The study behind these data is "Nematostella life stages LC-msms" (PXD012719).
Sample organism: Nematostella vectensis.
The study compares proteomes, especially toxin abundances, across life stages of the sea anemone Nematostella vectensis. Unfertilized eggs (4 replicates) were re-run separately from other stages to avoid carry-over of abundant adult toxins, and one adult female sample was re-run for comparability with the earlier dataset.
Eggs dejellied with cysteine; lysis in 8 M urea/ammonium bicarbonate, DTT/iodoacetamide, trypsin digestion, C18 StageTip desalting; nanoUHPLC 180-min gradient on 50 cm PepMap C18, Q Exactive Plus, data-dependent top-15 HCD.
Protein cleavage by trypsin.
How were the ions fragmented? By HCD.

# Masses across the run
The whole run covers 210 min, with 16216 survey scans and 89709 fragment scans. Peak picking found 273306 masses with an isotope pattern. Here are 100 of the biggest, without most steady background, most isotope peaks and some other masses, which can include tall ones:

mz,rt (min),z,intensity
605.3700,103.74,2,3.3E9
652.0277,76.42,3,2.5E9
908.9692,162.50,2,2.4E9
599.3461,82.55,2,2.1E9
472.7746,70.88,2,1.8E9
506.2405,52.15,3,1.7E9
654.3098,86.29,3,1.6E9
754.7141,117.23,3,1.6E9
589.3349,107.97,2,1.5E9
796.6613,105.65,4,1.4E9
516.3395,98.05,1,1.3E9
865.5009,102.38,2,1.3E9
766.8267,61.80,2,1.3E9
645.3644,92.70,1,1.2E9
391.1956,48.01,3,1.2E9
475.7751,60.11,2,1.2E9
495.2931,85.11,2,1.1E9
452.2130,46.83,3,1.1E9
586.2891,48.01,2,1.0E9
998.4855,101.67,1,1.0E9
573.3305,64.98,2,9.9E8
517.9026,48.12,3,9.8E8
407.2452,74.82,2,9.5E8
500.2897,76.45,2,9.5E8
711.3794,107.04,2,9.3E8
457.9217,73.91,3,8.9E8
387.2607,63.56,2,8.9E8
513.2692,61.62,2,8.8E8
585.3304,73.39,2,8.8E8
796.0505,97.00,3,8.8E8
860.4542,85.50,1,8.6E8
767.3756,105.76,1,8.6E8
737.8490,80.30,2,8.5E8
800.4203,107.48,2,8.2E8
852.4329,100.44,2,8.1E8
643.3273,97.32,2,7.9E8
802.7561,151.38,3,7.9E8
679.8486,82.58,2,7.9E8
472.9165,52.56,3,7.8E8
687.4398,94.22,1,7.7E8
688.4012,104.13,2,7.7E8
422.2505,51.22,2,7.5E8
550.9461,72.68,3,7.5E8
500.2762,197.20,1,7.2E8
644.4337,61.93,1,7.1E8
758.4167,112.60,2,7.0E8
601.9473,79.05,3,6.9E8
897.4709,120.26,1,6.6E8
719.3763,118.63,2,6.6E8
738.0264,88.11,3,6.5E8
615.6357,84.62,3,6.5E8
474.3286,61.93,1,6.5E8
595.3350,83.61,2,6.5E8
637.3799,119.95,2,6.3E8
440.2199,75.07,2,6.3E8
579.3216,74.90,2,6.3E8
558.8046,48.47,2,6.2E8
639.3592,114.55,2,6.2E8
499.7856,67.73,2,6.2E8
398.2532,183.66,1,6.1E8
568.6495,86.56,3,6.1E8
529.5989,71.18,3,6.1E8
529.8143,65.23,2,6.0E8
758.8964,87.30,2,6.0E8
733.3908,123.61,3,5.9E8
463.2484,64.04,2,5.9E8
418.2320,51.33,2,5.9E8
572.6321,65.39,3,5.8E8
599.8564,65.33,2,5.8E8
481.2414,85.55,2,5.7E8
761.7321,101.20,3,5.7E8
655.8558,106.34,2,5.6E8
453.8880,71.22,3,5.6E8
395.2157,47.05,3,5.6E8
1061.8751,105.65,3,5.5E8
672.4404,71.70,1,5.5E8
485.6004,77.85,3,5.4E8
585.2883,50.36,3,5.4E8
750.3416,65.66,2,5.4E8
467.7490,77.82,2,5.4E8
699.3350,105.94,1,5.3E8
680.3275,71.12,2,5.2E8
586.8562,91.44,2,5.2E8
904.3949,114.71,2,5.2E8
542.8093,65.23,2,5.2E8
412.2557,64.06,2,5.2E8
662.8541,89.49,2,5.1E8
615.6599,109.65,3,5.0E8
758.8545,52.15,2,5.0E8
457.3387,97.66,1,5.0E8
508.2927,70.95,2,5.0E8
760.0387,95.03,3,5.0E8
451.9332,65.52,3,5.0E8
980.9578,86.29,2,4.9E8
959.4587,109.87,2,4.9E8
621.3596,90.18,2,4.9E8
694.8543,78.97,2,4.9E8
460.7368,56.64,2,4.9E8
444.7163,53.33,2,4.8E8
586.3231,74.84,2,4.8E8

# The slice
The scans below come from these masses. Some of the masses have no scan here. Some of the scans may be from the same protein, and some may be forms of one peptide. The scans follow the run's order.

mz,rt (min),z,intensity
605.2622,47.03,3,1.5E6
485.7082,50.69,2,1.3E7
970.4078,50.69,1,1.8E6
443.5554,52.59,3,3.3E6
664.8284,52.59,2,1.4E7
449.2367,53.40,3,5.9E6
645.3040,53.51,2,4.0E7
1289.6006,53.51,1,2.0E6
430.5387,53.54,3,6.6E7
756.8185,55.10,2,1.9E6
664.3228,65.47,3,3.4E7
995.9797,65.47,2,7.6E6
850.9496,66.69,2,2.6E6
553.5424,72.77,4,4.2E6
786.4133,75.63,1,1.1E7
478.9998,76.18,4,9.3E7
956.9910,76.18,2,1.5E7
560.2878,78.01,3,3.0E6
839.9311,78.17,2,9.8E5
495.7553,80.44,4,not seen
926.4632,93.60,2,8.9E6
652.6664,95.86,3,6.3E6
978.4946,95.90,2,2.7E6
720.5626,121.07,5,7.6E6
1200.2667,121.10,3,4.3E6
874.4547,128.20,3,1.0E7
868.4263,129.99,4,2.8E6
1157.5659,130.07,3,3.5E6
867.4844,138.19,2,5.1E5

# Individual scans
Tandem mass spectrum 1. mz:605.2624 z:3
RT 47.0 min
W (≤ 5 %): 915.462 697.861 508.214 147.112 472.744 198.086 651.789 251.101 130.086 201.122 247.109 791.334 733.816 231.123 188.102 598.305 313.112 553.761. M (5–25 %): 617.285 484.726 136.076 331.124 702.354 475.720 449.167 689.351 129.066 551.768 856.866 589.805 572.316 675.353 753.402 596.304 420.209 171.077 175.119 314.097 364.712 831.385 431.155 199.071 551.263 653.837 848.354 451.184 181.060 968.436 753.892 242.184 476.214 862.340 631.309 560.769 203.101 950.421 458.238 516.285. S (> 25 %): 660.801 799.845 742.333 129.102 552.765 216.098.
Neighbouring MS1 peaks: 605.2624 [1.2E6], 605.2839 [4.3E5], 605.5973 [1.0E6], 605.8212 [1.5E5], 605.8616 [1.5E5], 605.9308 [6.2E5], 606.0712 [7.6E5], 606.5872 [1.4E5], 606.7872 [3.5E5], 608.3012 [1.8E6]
Matched peaks: 175.119 is y1 +R, 572.316 is y5, 364.712 is y6²⁺ +R, 472.744 is y8²⁺ +SE, 552.765 is y9²⁺ +C[Carbamidomethyl], 617.285 is y10²⁺ +E, 660.801 is y11²⁺ +S, 742.333 is y12²⁺ +Y, 799.845 is y13²⁺ +D, 856.866 is y14²⁺ +N, 216.098 is b2 +TN, 331.124 is b3 +D, 458.238 is y4-NH3, 733.816 is y12-NH3²⁺, 791.334 is y13-NH3²⁺, 848.354 is y14-NH3²⁺, 198.086 is b2-H2O, 199.071 is b2-NH3, 313.112 is b3-H2O, 314.097 is b3-NH3, 188.102 is a2, 251.101 is internal-YS, 136.076 is immonium Y
First choice: TNDYSEC[Carbamidomethyl]SERPAQTR
How sure: 99%

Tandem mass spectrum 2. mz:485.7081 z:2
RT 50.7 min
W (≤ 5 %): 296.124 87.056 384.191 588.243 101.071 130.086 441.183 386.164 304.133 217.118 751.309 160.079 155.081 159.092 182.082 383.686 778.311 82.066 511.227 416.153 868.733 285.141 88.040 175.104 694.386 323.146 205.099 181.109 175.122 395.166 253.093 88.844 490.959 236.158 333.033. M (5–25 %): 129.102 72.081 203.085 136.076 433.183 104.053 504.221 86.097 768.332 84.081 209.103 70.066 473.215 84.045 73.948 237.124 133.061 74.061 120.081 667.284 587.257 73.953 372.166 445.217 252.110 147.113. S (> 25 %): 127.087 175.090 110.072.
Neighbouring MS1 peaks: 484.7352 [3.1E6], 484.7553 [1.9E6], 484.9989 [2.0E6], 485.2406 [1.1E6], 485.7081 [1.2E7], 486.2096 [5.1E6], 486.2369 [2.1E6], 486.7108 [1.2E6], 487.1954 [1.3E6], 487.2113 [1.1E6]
Matched peaks: 182.082 is y1 +Y, 296.124 is y2 +N, 433.183 is y3 +H, 504.221 is y4 +A, 667.284 is y5 +Y, 768.332 is y6 +T, 203.085 is b2 +AM, 304.133 is b3 +T, 416.153 is y3-NH3, 751.309 is y6-NH3, 441.183 is y7-H2O²⁺, 386.164 is b7-H2O²⁺, 175.090 is a2, 323.146 is internal-AHN, 372.166 is internal-YAH, 473.215 is internal-TYAH, 74.061 is immonium T, 87.056 is immonium N, 104.053 is immonium M, 110.072 is immonium H, 136.076 is immonium Y
First choice: AMTYAHNY
How sure: 99%

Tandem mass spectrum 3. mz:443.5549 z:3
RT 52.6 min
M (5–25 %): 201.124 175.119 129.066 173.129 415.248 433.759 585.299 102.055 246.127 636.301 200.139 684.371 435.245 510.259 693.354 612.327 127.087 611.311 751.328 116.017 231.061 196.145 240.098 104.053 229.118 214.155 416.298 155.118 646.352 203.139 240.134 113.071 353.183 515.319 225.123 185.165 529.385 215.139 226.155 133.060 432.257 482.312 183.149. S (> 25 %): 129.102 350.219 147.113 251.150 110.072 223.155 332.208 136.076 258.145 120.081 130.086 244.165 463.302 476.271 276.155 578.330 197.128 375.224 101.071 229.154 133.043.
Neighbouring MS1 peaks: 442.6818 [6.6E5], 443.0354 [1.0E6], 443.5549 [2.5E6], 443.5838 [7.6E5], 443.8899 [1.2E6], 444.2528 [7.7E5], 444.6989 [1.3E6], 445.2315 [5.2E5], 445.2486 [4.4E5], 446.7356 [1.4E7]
Matched peaks: 147.113 is y1 +K, 276.155 is y2 +E, 375.224 is y3 +V, 476.271 is y4 +T, 636.301 is y5 +C[Carbamidomethyl], 751.328 is y6 +D, 251.150 is b2 +HI, 350.219 is b3 +V, 463.302 is b4 +L, 578.330 is b5 +D, 693.354 is b6 +D, 129.102 is y1-H2O, 130.086 is y1-NH3, 258.145 is y2-H2O, 332.208 is b3-H2O, 223.155 is a2, 173.129 is internal-TV-CO, 201.124 is internal-TV, 229.118 is internal-LD, 231.061 is internal-DD, 102.055 is immonium E, 110.072 is immonium H, 133.043 is immonium C(cam)
First choice: HIVLDDC[Carbamidomethyl]TVEK
How sure: 99%

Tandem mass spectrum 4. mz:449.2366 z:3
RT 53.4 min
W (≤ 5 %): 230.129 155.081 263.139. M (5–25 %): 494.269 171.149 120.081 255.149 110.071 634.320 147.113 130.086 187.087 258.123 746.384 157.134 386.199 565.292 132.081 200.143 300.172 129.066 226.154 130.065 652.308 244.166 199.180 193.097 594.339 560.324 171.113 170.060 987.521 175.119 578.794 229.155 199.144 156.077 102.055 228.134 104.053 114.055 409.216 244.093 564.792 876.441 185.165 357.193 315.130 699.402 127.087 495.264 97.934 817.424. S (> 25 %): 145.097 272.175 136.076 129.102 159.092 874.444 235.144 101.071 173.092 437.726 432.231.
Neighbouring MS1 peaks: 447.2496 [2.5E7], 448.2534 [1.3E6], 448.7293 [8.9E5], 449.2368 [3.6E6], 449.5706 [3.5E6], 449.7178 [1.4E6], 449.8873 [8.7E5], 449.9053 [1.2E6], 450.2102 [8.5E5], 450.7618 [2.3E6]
Matched peaks: 147.113 is y1 +K, 432.231 is y4 +PGM, 560.324 is y5 +K, 746.384 is y7 +GE, 817.424 is y8 +A, 409.216 is y8²⁺, 874.444 is y9 +G, 437.726 is y9²⁺, 987.521 is y10 +I, 494.269 is y10²⁺, 173.092 is b2 +TA, 129.102 is y1-H2O, 130.086 is y1-NH3, 578.794 is y11-NH3²⁺, 155.081 is b2-H2O, 145.097 is a2, 315.130 is internal-GAGE, 357.193 is internal-WIG, 102.055 is immonium E, 104.053 is immonium M, 159.092 is immonium W
First choice: TAWIGAGEKPGMK
How sure: 99%

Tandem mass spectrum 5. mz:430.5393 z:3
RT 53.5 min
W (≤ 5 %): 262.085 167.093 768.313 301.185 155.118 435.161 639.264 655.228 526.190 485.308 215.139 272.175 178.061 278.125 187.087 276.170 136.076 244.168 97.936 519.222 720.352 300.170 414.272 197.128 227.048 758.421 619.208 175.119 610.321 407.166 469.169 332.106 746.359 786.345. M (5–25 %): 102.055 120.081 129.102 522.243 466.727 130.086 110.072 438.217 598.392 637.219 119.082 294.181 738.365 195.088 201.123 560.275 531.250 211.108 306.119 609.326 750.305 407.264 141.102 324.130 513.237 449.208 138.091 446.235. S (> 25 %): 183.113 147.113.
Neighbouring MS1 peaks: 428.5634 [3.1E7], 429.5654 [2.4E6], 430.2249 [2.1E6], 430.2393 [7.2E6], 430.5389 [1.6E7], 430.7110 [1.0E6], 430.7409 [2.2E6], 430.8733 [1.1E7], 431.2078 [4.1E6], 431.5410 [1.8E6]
Matched peaks: 147.113 is y1 +K, 294.181 is y2 +F, 407.264 is y3 +L, 609.326 is y5 +SD, 738.365 is y6 +E, 438.217 is y7²⁺ +H, 466.727 is y8²⁺ +G, 531.250 is y9²⁺ +E, 768.313 is b7, 129.102 is y1-H2O, 130.086 is y1-NH3, 276.170 is y2-H2O, 720.352 is y6-H2O, 522.243 is y9-H2O²⁺, 211.108 is b2-H2O, 750.305 is b7-H2O, 102.055 is a1, 201.123 is a2, 167.093 is internal-GH-CO, 195.088 is internal-GH, 306.119 is internal-EGH-H2O, 324.130 is internal-EGH, 332.106 is internal-ESD, 469.169 is internal-HESD, 110.072 is immonium H, 120.081 is immonium F
First choice: EVEGHESDLFK
How sure: 99%

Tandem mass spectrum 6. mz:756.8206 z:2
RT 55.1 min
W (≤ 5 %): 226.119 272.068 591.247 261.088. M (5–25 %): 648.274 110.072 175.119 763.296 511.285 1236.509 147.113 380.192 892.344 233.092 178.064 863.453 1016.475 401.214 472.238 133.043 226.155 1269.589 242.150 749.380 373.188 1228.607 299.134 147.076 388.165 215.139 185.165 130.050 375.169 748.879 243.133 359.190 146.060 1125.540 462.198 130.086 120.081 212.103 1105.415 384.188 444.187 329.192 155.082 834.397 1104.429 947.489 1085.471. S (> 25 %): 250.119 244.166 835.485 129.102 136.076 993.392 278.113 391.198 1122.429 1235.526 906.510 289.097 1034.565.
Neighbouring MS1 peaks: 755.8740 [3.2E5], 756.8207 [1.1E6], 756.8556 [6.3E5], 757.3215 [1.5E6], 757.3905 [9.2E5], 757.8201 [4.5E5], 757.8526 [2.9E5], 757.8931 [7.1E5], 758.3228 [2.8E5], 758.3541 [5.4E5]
Matched peaks: 175.119 is y1 +R, 401.214 is y3 +PE, 648.274 is y5 +C[Carbamidomethyl]S, 763.296 is y6 +D, 892.344 is y7 +E, 993.392 is y8 +T, 1122.429 is y9 +E, 1235.526 is y10 +L, 278.113 is b2 +NY, 391.198 is b3 +L, 384.188 is y3-NH3, 1104.429 is y9-H2O, 1105.415 is y9-NH3, 261.088 is b2-NH3, 373.188 is b3-H2O, 250.119 is a2, 215.139 is internal-LE-CO, 243.133 is internal-LE, 133.043 is immonium C(cam), 136.076 is immonium Y
First choice: NYLETEDC[Carbamidomethyl]SPER
How sure: 99%

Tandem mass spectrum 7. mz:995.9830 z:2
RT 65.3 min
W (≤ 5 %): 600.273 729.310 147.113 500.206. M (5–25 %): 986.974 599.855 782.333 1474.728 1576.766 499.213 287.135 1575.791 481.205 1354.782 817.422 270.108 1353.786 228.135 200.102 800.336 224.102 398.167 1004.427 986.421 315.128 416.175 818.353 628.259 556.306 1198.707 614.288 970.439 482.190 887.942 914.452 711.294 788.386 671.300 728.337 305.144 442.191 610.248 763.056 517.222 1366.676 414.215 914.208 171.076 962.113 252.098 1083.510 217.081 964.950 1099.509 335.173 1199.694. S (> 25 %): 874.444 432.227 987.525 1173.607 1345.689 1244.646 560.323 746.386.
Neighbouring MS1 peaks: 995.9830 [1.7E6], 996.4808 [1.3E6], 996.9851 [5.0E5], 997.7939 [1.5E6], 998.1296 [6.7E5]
Against scan 4, the neutral mass is about 645.26 Da heavier. Shared peaks include that scan's y1, y4, y5, y7, y8, y9 and y10. Moved by the same mass: that scan's b2 to 818.353 (b8 here).
Matched peaks: 147.113 is y1 +K, 335.173 is y3 +GM, 432.227 is y4 +P, 560.323 is y5 +K, 746.386 is y7 +GE, 817.422 is y8 +A, 874.444 is y9 +G, 987.525 is y10 +I, 1173.607 is y11 +W, 1244.646 is y12 +A, 1345.689 is y13 +T, 1474.728 is y14 +E, 1575.791 is y15 +T, 788.386 is y15²⁺, 887.942 is y17²⁺ +AQ, 217.081 is b2 +ES, 416.175 is b4 +AQ, 517.222 is b5 +T, 818.353 is b8 +ETA, 1004.427 is b9 +W, 414.215 is y4-H2O, 270.108 is b3-H2O, 398.167 is b4-H2O, 499.213 is b5-H2O, 628.259 is b6-H2O, 729.310 is b7-H2O, 800.336 is b8-H2O, 986.421 is b9-H2O, 1099.509 is b10-H2O, 986.974 is precursor-H2O²⁺, 200.102 is internal-AQ, 287.135 is internal-SAQ, 315.128 is internal-GAGE
First choice: ESAQTETAWIGAGEKPGMK
How sure: 99%

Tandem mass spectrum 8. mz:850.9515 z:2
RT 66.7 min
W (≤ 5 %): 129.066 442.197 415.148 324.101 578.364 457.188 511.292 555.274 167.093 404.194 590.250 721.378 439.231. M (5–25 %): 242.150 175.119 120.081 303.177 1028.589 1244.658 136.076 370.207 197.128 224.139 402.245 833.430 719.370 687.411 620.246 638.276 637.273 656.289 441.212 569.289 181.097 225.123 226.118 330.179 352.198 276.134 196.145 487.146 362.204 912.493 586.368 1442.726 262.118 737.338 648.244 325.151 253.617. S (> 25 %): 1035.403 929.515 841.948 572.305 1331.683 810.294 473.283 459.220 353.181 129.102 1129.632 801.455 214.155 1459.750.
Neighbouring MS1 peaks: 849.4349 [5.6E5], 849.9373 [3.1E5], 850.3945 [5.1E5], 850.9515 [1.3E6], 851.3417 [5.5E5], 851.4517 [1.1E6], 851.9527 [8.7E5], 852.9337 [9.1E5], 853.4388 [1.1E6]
Matched peaks: 175.119 is y1 +R, 303.177 is y2 +Q, 402.245 is y3 +V, 473.283 is y4 +A, 586.368 is y5 +L, 687.411 is y6 +T, 801.455 is y7 +N, 929.515 is y8 +Q, 1028.589 is y9 +V, 1129.632 is y10 +T, 1244.658 is y11 +D, 1331.683 is y12 +S, 1459.750 is y13 +Q, 242.150 is b2 +QL, 370.207 is b3 +Q, 912.493 is y8-NH3, 1442.726 is y13-NH3, 721.378 is y13-H2O²⁺, 224.139 is b2-H2O, 225.123 is b2-NH3, 352.198 is b3-H2O, 353.181 is b3-NH3, 439.231 is b4-H2O, 656.289 is b6-NH3, 214.155 is a2, 841.948 is precursor-H2O²⁺
First choice: QLQSDTVQNTLAVQR
How sure: 99%

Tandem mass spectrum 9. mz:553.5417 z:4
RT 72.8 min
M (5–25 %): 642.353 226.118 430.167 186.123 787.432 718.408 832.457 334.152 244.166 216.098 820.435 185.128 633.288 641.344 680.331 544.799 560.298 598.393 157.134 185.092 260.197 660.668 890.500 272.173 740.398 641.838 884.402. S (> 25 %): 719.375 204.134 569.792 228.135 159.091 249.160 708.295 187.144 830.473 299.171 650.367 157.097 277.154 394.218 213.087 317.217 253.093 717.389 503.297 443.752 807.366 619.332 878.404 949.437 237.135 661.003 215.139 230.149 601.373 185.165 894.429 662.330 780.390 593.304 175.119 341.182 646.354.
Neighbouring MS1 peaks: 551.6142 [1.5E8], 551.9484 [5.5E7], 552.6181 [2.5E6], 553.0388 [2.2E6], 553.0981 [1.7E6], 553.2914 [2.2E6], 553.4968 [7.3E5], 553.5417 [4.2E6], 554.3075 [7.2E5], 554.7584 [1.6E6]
Matched peaks: 204.134 is y2 +GK, 317.217 is y3 +I, 503.297 is y4 +W, 650.367 is y5 +F, 787.432 is y6 +H, 394.218 is y6²⁺, 443.752 is y7²⁺ +V, 569.792 is y9²⁺ +HD, 619.332 is y10²⁺ +V, 740.398 is y12²⁺ +EL, 660.668 is y16³⁺, 230.149 is b2 +TK, 662.330 is b11²⁺, 780.390 is b13²⁺ +VH, 186.123 is y2-H2O, 159.091 is immonium W, 661.003 is y16³⁺ isotope
First choice: TKKENEELVHDVHFWIGK picked at isotope +2
How sure: 99%

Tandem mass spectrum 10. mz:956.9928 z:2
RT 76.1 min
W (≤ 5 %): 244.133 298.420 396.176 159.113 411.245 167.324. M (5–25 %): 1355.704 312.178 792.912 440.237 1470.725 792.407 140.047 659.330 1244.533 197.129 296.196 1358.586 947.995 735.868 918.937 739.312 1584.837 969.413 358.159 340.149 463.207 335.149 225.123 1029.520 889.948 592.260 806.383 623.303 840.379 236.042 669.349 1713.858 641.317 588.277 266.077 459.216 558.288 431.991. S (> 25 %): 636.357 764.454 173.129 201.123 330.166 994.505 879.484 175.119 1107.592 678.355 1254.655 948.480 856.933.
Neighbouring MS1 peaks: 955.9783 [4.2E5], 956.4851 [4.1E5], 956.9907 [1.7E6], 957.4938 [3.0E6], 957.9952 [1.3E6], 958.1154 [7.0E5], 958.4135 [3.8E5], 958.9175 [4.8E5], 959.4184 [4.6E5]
Matched peaks: 175.119 is y1 +R, 312.178 is y2 +H, 440.237 is y3 +Q, 636.357 is y5 +PV, 764.454 is y6 +K, 879.484 is y7 +D, 994.505 is y8 +D, 1107.592 is y9 +L, 1254.655 is y10 +F, 1355.704 is y11 +T, 678.355 is y11²⁺, 1470.725 is y12 +D, 735.868 is y12²⁺, 792.407 is y13²⁺ +L, 856.933 is y14²⁺ +E, 201.123 is b2 +TV, 330.166 is b3 +E, 659.330 is b6 +LDT, 806.383 is b7 +F, 669.349 is y11-H2O²⁺, 641.317 is b6-H2O, 173.129 is a2, 947.995 is precursor-H2O²⁺, 948.480 is precursor-NH3²⁺, 197.129 is internal-PV, 340.149 is internal-ELD-H2O, 358.159 is internal-ELD, 792.912 is y13²⁺ isotope
First choice: TVELDTFLDDKPVQHR
How sure: 99%

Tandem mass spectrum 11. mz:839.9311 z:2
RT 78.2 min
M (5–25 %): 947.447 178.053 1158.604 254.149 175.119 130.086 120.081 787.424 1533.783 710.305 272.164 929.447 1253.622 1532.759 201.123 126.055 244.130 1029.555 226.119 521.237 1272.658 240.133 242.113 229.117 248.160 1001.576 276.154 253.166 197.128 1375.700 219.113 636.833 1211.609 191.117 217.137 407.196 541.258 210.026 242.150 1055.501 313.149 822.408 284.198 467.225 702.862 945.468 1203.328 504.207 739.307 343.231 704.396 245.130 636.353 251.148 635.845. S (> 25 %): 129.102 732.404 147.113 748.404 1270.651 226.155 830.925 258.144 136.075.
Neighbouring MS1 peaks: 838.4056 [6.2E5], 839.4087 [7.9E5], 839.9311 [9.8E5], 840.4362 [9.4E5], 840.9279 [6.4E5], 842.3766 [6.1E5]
Matched peaks: 147.113 is y1 +K, 276.154 is y2 +E, 407.196 is y3 +M, 521.237 is y4 +N, 947.447 is y8, 732.404 is b6, 1029.555 is b9 +PSL, 1158.604 is b10 +E, 1272.658 is b11 +N, 636.833 is b11²⁺, 1532.759 is b13 +ME, 129.102 is y1-H2O, 130.086 is y1-NH3, 258.144 is y2-H2O, 504.207 is y4-NH3, 929.447 is y8-H2O, 253.166 is b2-NH3, 1001.576 is a9, 830.925 is precursor-H2O²⁺, 541.258 is internal-PSLEN, 136.075 is immonium Y
First choice: IREGYLPSLENMEK
How sure: 90%

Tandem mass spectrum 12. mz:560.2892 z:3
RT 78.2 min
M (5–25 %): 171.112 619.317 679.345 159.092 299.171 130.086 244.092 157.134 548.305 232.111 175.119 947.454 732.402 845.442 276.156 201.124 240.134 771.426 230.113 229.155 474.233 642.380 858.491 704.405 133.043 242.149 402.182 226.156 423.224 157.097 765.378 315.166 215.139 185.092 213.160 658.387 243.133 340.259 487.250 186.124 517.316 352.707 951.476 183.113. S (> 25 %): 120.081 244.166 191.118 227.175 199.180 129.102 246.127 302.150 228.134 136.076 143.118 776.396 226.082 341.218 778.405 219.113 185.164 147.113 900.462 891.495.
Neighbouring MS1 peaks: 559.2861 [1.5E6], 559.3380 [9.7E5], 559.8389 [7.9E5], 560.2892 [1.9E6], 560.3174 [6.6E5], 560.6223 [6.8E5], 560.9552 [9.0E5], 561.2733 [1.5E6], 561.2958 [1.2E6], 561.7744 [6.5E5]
Matched peaks: 147.113 is y1 +K, 276.156 is y2 +E, 947.454 is y8, 474.233 is y8²⁺, 619.317 is b5, 732.402 is b6 +L, 129.102 is y1-H2O, 130.086 is y1-NH3, 191.118 is b3-H2O²⁺, 704.405 is a6, 136.076 is immonium Y
First choice: IREGYLPSLENMEK
How sure: 45%

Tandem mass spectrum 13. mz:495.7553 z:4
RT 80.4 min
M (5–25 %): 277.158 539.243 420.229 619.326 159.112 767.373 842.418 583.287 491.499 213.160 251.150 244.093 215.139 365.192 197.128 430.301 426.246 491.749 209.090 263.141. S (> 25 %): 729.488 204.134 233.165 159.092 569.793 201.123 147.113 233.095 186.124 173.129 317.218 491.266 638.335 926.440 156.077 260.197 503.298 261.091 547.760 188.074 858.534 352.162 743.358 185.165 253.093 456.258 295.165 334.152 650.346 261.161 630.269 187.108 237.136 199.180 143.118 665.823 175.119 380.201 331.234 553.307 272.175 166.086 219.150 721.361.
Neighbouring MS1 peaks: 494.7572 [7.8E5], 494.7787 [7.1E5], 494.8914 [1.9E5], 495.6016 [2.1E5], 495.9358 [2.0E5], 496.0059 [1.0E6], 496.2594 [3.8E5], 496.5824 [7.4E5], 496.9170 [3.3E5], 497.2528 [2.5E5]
Matched peaks: 147.113 is y1 +K, 204.134 is y2 +G, 317.218 is y3 +I, 159.112 is y3²⁺, 503.298 is y4 +W, 569.793 is y9²⁺, 380.201 is y9³⁺, 619.326 is y10²⁺ +V, 630.269 is b5, 743.358 is b6 +L, 842.418 is b7 +V, 547.760 is b9²⁺ +HD, 665.823 is b11²⁺ +VH, 186.124 is y2-H2O, 187.108 is y2-NH3, 539.243 is b9-NH3²⁺, 491.499 is precursor-NH3⁴⁺, 352.162 is internal-VHD, 159.092 is immonium W, 491.749 is precursor-NH3⁴⁺ isotope
First choice: KENEELVHDVHFWIGK
How sure: 99%

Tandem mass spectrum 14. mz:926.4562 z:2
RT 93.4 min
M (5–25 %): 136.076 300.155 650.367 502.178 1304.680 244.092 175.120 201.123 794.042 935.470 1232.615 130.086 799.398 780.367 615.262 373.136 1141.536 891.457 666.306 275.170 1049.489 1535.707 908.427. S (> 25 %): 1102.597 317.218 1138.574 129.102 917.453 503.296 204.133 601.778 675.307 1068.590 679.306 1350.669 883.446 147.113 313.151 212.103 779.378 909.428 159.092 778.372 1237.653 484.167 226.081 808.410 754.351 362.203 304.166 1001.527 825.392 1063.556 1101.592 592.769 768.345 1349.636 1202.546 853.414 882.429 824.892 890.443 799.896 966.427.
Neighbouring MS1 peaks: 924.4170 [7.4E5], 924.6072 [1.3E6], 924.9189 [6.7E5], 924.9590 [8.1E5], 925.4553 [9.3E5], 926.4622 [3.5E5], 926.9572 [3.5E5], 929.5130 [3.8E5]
Compared with scan 13, the neutral mass is about 128.09 Da lighter. Recurring here: scan 13's y1, y2, y3 and y4. Shifted by that mass, divided by the ion's charge: that scan's b5 to 502.178 (b4 here), b6 to 615.262 (b5 here), b11²⁺ to 601.778 (b10²⁺ here).
Matched peaks: 147.113 is y1 +K, 204.133 is y2 +G, 317.218 is y3 +I, 503.296 is y4 +W, 650.367 is y5 +F, 1001.527 is y8 +DVH, 1138.574 is y9 +H, 1237.653 is y10 +V, 244.092 is b2 +EN, 373.136 is b3 +E, 502.178 is b4 +E, 615.262 is b5 +L, 966.427 is b8 +VHD, 1202.546 is b10 +VH, 601.778 is b10²⁺, 1349.636 is b11 +F, 675.307 is b11²⁺, 1535.707 is b12 +W, 768.345 is b12²⁺, 824.892 is b13²⁺ +I, 853.414 is b14²⁺ +G, 129.102 is y1-H2O, 130.086 is y1-NH3, 226.081 is b2-H2O, 484.167 is b4-H2O, 592.769 is b10-H2O²⁺, 666.306 is b11-H2O²⁺, 917.453 is precursor-H2O²⁺, 159.092 is immonium W, 825.392 is b13²⁺ isotope
First choice: ENEELVHDVHFWIGK
How sure: 99%

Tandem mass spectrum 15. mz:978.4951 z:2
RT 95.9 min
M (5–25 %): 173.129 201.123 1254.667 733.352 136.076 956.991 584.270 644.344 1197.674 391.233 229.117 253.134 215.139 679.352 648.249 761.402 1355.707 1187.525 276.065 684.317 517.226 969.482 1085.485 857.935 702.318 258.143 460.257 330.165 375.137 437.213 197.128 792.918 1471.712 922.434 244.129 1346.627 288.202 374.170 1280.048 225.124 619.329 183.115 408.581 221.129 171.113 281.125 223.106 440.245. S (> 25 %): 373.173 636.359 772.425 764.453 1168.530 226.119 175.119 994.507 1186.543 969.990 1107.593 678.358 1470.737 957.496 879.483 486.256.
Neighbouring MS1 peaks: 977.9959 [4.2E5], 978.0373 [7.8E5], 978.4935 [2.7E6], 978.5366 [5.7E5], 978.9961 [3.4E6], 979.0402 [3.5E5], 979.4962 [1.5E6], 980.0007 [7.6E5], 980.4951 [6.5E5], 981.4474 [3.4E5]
Against scan 10, the neutral mass is about 43.00 Da heavier. Shared peaks include scan 10's y6, y7, y8, y9, y10, y11, y11²⁺ and y12. Shifted by that mass: scan 10's b2 to 244.129, b3 to 373.173.
Matched peaks: 175.119 is y1 +R, 636.359 is y5, 764.453 is y6 +K, 879.483 is y7 +D, 994.507 is y8 +D, 1107.593 is y9 +L, 1254.667 is y10 +F, 1355.707 is y11 +T, 678.358 is y11²⁺, 1470.737 is y12 +D, 244.129 is b2 +[Carbamyl]-TV, 373.173 is b3 +E, 486.256 is b4 +L, 619.329 is y5-NH3, 226.119 is b2-H2O, 684.317 is b6-H2O, 969.482 is precursor-H2O²⁺, 969.990 is precursor-NH3²⁺, 197.128 is internal-PV, 201.123 is internal-VE-CO, 229.117 is internal-VE, 330.165 is internal-LDT
First choice: [Carbamyl]-TVELDTFLDDKPVQHR
How sure: 90%

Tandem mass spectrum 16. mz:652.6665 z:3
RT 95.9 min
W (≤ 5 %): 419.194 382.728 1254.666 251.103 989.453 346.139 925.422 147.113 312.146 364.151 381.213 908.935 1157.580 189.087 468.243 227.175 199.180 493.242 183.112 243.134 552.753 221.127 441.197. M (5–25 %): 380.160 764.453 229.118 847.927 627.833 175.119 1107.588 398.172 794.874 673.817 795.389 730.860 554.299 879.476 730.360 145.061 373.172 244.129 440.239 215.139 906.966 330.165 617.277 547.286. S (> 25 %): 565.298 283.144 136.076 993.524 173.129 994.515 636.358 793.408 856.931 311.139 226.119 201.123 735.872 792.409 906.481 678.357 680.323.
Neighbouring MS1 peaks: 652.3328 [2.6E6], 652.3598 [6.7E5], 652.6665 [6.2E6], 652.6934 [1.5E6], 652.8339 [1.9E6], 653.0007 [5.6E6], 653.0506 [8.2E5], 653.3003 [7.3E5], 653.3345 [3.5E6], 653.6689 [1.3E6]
Same neutral mass as scan 15, in a different charge state and at about the same time. Shared peaks include scan 15's y1, y5, y6, y7, y8, y9, y10 and y11²⁺.
Matched peaks: 175.119 is y1 +R, 440.239 is y3 +QH, 636.358 is y5 +PV, 764.453 is y6 +K, 382.728 is y6²⁺, 879.476 is y7 +D, 994.515 is y8 +D, 1107.588 is y9 +L, 554.299 is y9²⁺, 1254.666 is y10 +F, 627.833 is y10²⁺, 678.357 is y11²⁺ +T, 735.872 is y12²⁺ +D, 792.409 is y13²⁺ +L, 856.931 is y14²⁺ +E, 906.481 is y15²⁺ +V, 145.061 is b1 +[Carbamyl]-T, 244.129 is b2 +V, 373.172 is b3 +E, 847.927 is y14-H2O²⁺, 226.119 is b2-H2O, 468.243 is b4-H2O, 330.165 is internal-LDT, 346.139 is internal-DTF-H2O, 364.151 is internal-DTF
First choice: [Carbamyl]-TVELDTFLDDKPVQHR
How sure: 85%

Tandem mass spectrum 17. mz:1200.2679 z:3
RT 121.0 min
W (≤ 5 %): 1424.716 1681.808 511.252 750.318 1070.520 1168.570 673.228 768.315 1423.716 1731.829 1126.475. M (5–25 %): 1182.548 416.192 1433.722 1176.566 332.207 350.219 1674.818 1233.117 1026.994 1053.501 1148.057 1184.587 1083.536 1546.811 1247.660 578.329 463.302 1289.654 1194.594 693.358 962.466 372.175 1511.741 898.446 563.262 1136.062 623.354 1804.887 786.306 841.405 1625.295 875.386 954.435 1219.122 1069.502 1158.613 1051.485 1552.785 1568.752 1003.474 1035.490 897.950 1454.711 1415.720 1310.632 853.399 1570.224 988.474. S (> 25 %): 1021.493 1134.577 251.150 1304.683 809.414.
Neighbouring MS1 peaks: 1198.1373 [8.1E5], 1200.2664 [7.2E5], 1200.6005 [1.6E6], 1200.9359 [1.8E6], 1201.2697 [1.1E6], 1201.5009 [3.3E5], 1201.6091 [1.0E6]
Against scan 3, this peptide measures about 2270.14 Da heavier. Shared peaks include that scan's b2, b3, b4, b5 and b6.
Matched peaks: 623.354 is y5, 809.414 is y7 +GE, 1021.493 is y9 +PD, 511.252 is y9²⁺, 1134.577 is y10 +L, 1247.660 is y11 +I, 1304.683 is y12 +G, 1433.722 is y13 +E, 1546.811 is y14 +L, 1804.887 is y16 +EE, 1568.752 is y27²⁺, 1625.295 is y28²⁺ +L, 1674.818 is y29²⁺ +V, 251.150 is b2 +HI, 350.219 is b3 +V, 463.302 is b4 +L, 578.329 is b5 +D, 693.358 is b6 +D, 954.435 is b8 +C[Carbamidomethyl]T, 1053.501 is b9 +V, 1182.548 is b10 +E, 1310.632 is b11 +K, 1423.716 is b12 +I, 1681.808 is b14 +EE, 841.405 is b14²⁺, 897.950 is b15²⁺ +L, 962.466 is b16²⁺ +E, 1026.994 is b17²⁺ +E, 1083.536 is b18²⁺ +L, 1148.057 is b19²⁺ +E, 1176.566 is b20²⁺ +G, 1233.117 is b21²⁺ +I, 1289.654 is b22²⁺ +L, 1003.474 is y9-H2O, 1415.720 is y13-H2O, 1136.062 is y20-H2O²⁺, 332.207 is b3-H2O, 1035.490 is b9-H2O, 1194.594 is precursor-NH3³⁺, 372.175 is internal-IEE, 898.446 is b15²⁺ isotope, 1424.716 is b12 isotope
First choice: HIVLDDC[Carbamidomethyl]TVEKIEELEELEGILPDGENSFKK
How sure: 99%

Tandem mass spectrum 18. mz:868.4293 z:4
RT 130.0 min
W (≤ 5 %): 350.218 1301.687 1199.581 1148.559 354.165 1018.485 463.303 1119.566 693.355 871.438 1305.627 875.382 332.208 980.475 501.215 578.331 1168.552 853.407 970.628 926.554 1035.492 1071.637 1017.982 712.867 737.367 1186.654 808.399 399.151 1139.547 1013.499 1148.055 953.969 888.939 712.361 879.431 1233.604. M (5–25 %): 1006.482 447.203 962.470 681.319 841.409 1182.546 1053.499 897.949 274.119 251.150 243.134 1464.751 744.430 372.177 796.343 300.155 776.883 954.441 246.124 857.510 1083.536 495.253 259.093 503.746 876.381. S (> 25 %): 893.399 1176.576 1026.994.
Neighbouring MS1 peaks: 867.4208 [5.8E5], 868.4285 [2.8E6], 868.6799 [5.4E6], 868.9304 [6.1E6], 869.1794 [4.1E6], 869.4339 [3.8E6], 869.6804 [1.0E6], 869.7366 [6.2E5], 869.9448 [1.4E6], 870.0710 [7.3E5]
Against scan 17, the neutral mass is about 128.09 Da lighter. Shared peaks include scan 17's b9, b10, b14²⁺, b15²⁺, b16²⁺, b17²⁺, b18²⁺ and b19²⁺. Moved by the same mass, divided by the ion's charge: that scan's y5 to 495.253 (y4 here), y7 to 681.319 (y6 here), y9 to 893.399 (y8 here), y9²⁺ to 447.203 (y8²⁺ here), y10 to 1006.482 (y9 here).
Matched peaks: 495.253 is y4, 681.319 is y6 +GE, 796.343 is y7 +D, 893.399 is y8 +P, 447.203 is y8²⁺, 1006.482 is y9 +L, 503.746 is y9²⁺, 1119.566 is y10 +I, 1176.576 is y11 +G, 1305.627 is y12 +E, 251.150 is b2 +HI, 350.218 is b3 +V, 463.303 is b4 +L, 578.331 is b5 +D, 693.355 is b6 +D, 954.441 is b8 +C[Carbamidomethyl]T, 1053.499 is b9 +V, 1182.546 is b10 +E, 712.361 is b12²⁺ +KI, 776.883 is b13²⁺ +E, 841.409 is b14²⁺ +E, 897.949 is b15²⁺ +L, 962.470 is b16²⁺ +E, 1026.994 is b17²⁺ +E, 1083.536 is b18²⁺ +L, 1148.055 is b19²⁺ +E, 875.382 is y8-H2O, 876.381 is y8-NH3, 332.208 is b3-H2O, 1035.492 is b9-H2O, 888.939 is b15-H2O²⁺, 953.969 is b16-NH3²⁺, 1017.982 is b17-H2O²⁺, 1018.485 is b17-NH3²⁺, 1139.547 is b19-NH3²⁺, 243.134 is internal-IE, 259.093 is internal-EE, 300.155 is internal-LEG, 354.165 is internal-IEE-H2O, 372.177 is internal-IEE, 399.151 is internal-PDGE, 501.215 is internal-EELE, 712.867 is b12²⁺ isotope, 1148.559 is b19²⁺ isotope
First choice: HIVLDDC[Carbamidomethyl]TVEKIEELEELEGILPDGENSFK
How sure: 99%

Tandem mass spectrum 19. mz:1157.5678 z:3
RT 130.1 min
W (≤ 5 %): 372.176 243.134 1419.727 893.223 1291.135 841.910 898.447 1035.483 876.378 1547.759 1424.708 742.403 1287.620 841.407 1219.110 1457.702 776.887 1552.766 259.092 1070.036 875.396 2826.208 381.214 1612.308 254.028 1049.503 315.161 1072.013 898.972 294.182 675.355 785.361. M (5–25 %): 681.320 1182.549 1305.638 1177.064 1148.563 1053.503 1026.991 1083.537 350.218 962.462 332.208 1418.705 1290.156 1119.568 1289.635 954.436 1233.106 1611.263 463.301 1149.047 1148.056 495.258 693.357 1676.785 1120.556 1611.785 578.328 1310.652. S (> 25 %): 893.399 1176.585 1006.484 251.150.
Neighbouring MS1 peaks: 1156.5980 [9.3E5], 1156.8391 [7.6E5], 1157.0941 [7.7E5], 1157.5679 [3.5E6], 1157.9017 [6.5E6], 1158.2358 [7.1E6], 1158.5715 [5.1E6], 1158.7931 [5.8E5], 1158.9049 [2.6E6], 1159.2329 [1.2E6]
The same neutral mass as scan 18, at another charge and at about the same time. Recurring here: that scan's b19²⁺, y4, y6, y8, y9, y10, y11 and y12.
Matched peaks: 294.182 is y2 +FK, 381.214 is y3 +S, 495.258 is y4 +N, 681.320 is y6 +GE, 893.399 is y8 +PD, 1006.484 is y9 +L, 1119.568 is y10 +I, 1176.585 is y11 +G, 1305.638 is y12 +E, 1418.705 is y13 +L, 1547.759 is y14 +E, 1676.785 is y15 +E, 251.150 is b2 +HI, 350.218 is b3 +V, 463.301 is b4 +L, 578.328 is b5 +D, 693.357 is b6 +D, 954.436 is b8 +C[Carbamidomethyl]T, 1053.503 is b9 +V, 1182.549 is b10 +E, 1310.652 is b11 +K, 1552.766 is b13 +IE, 776.887 is b13²⁺, 841.407 is b14²⁺ +E, 962.462 is b16²⁺ +LE, 1026.991 is b17²⁺ +E, 1083.537 is b18²⁺ +L, 1148.056 is b19²⁺ +E, 1233.106 is b21²⁺ +GI, 1289.635 is b22²⁺ +L, 875.396 is y8-H2O, 876.378 is y8-NH3, 1287.620 is y12-H2O, 1072.013 is y19-H2O²⁺, 332.208 is b3-H2O, 1035.483 is b9-H2O, 243.134 is internal-IE, 259.092 is internal-EE, 372.176 is internal-IEE, 841.910 is b14²⁺ isotope, 1148.563 is b19²⁺ isotope
First choice: HIVLDDC[Carbamidomethyl]TVEKIEELEELEGILPDGENSFK
How sure: 99%

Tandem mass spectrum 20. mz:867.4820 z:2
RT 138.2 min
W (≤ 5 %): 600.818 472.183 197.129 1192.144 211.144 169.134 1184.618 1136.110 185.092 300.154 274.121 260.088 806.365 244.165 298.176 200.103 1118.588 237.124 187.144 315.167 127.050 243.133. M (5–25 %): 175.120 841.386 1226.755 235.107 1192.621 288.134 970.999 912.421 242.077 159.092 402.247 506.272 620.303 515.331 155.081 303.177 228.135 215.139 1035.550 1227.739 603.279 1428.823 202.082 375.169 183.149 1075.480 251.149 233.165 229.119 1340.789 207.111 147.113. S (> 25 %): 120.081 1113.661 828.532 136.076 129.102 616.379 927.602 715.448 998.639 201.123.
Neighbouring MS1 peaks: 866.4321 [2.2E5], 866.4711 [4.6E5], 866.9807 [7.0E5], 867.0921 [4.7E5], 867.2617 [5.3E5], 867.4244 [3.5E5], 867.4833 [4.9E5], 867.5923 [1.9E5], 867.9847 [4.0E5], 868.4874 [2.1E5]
Matched peaks: 175.120 is y1 +R, 303.177 is y2 +Q, 402.247 is y3 +V, 515.331 is y4 +L, 616.379 is y5 +T, 715.448 is y6 +V, 828.532 is y7 +L, 927.602 is y8 +V, 998.639 is y9 +A, 1113.661 is y10 +D, 1226.755 is y11 +L, 1340.789 is y12 +N, 620.303 is b6, 806.365 is b8 +DA, 288.134 is b3-H2O, 375.169 is b4-H2O, 603.279 is b6-NH3, 187.144 is internal-TL-CO, 197.129 is internal-TL-H2O, 201.123 is internal-VT, 202.082 is internal-SN, 207.111 is internal-SF-CO, 215.139 is internal-TL, 228.135 is internal-NL, 229.119 is internal-LD, 235.107 is internal-SF, 300.154 is internal-LDA, 315.167 is internal-SNL, 120.081 is immonium F
First choice: ASFSNLDAVLVTLVQR picked at isotope +1
How sure: 99%

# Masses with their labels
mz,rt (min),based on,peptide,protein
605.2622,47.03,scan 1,TNDYSEC[Carbamidomethyl]SERPAQTR,Vitellogenin domain-containing protein (A7T2L9)
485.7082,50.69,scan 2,AMTYAHNY,Gelsolin-like domain-containing protein (A7S7K4)
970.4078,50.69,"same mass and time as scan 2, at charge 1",AMTYAHNY,Gelsolin-like domain-containing protein (A7S7K4)
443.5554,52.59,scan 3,HIVLDDC[Carbamidomethyl]TVEK,Gelsolin-like domain-containing protein (A7S7K4)
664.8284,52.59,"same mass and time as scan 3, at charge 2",HIVLDDC[Carbamidomethyl]TVEK,Gelsolin-like domain-containing protein (A7S7K4)
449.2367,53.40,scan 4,TAWIGAGEKPGMK,Gelsolin-like domain-containing protein (A7S7K4)
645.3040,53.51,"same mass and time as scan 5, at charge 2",EVEGHESDLFK,Gelsolin-like domain-containing protein (A7S7K4)
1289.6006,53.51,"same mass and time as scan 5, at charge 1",EVEGHESDLFK,Gelsolin-like domain-containing protein (A7S7K4)
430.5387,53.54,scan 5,EVEGHESDLFK,Gelsolin-like domain-containing protein (A7S7K4)
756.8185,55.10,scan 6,NYLETEDC[Carbamidomethyl]SPER,Vitellogenin domain-containing protein (A7T2L9)
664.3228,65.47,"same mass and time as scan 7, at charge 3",ESAQTETAWIGAGEKPGMK,Gelsolin-like domain-containing protein (A7S7K4)
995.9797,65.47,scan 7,ESAQTETAWIGAGEKPGMK,Gelsolin-like domain-containing protein (A7S7K4)
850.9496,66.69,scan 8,QLQSDTVQNTLAVQR,VPS35 endosomal protein-sorting factor-like (A7S8D2)
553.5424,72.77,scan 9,TKKENEELVHDVHFWIGK picked at isotope +2,Gelsolin-like domain-containing protein (A7S7K4)
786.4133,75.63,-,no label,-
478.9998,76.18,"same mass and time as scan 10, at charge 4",TVELDTFLDDKPVQHR,Gelsolin-like domain-containing protein (A7S7K4)
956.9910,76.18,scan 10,TVELDTFLDDKPVQHR,Gelsolin-like domain-containing protein (A7S7K4)
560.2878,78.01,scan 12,IREGYLPSLENMEK (only a guess),"Vitellogenin domain-containing protein (A7T2L9), if the peptide is right"
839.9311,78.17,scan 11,IREGYLPSLENMEK,Vitellogenin domain-containing protein (A7T2L9)
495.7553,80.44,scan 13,KENEELVHDVHFWIGK,Gelsolin-like domain-containing protein (A7S7K4)
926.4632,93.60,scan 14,ENEELVHDVHFWIGK,Gelsolin-like domain-containing protein (A7S7K4)
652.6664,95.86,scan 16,[Carbamyl]-TVELDTFLDDKPVQHR,Gelsolin-like domain-containing protein (A7S7K4)
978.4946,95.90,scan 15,[Carbamyl]-TVELDTFLDDKPVQHR,Gelsolin-like domain-containing protein (A7S7K4)
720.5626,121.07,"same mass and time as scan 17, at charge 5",HIVLDDC[Carbamidomethyl]TVEKIEELEELEGILPDGENSFKK,Gelsolin-like domain-containing protein (A7S7K4)
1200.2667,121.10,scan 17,HIVLDDC[Carbamidomethyl]TVEKIEELEELEGILPDGENSFKK,Gelsolin-like domain-containing protein (A7S7K4)
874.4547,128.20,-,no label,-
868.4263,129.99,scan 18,HIVLDDC[Carbamidomethyl]TVEKIEELEELEGILPDGENSFK,Gelsolin-like domain-containing protein (A7S7K4)
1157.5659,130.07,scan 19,HIVLDDC[Carbamidomethyl]TVEKIEELEELEGILPDGENSFK,Gelsolin-like domain-containing protein (A7S7K4)
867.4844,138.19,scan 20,ASFSNLDAVLVTLVQR picked at isotope +1,VPS35 endosomal protein-sorting factor-like (A7S8D2)

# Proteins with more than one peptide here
- Scans 1, 6 and 11: 3 peptides of Vitellogenin domain-containing protein (NEMVEDRAFT_v1g221451, A7T2L9). These scans cover residues 186-212 and 279-292 of its 363 residues. Scan 12 may belong here too.
- Scans 2, 3, 4, 5, 7, 9, 10, 13, 14, 15, 16, 17, 18 and 19: 11 peptides of Gelsolin-like domain-containing protein (NEMVEDRAFT_v1g243391, A7S7K4). These scans cover residues 31-49, 80-97, 111-137, 235-265 and 332-339 of its 366 residues.
- Scans 8 and 20: 2 peptides of VPS35 endosomal protein-sorting factor-like (NEMVEDRAFT_v1g167661, A7S8D2). These scans cover residues 267-281 and 562-577 of its 862 residues.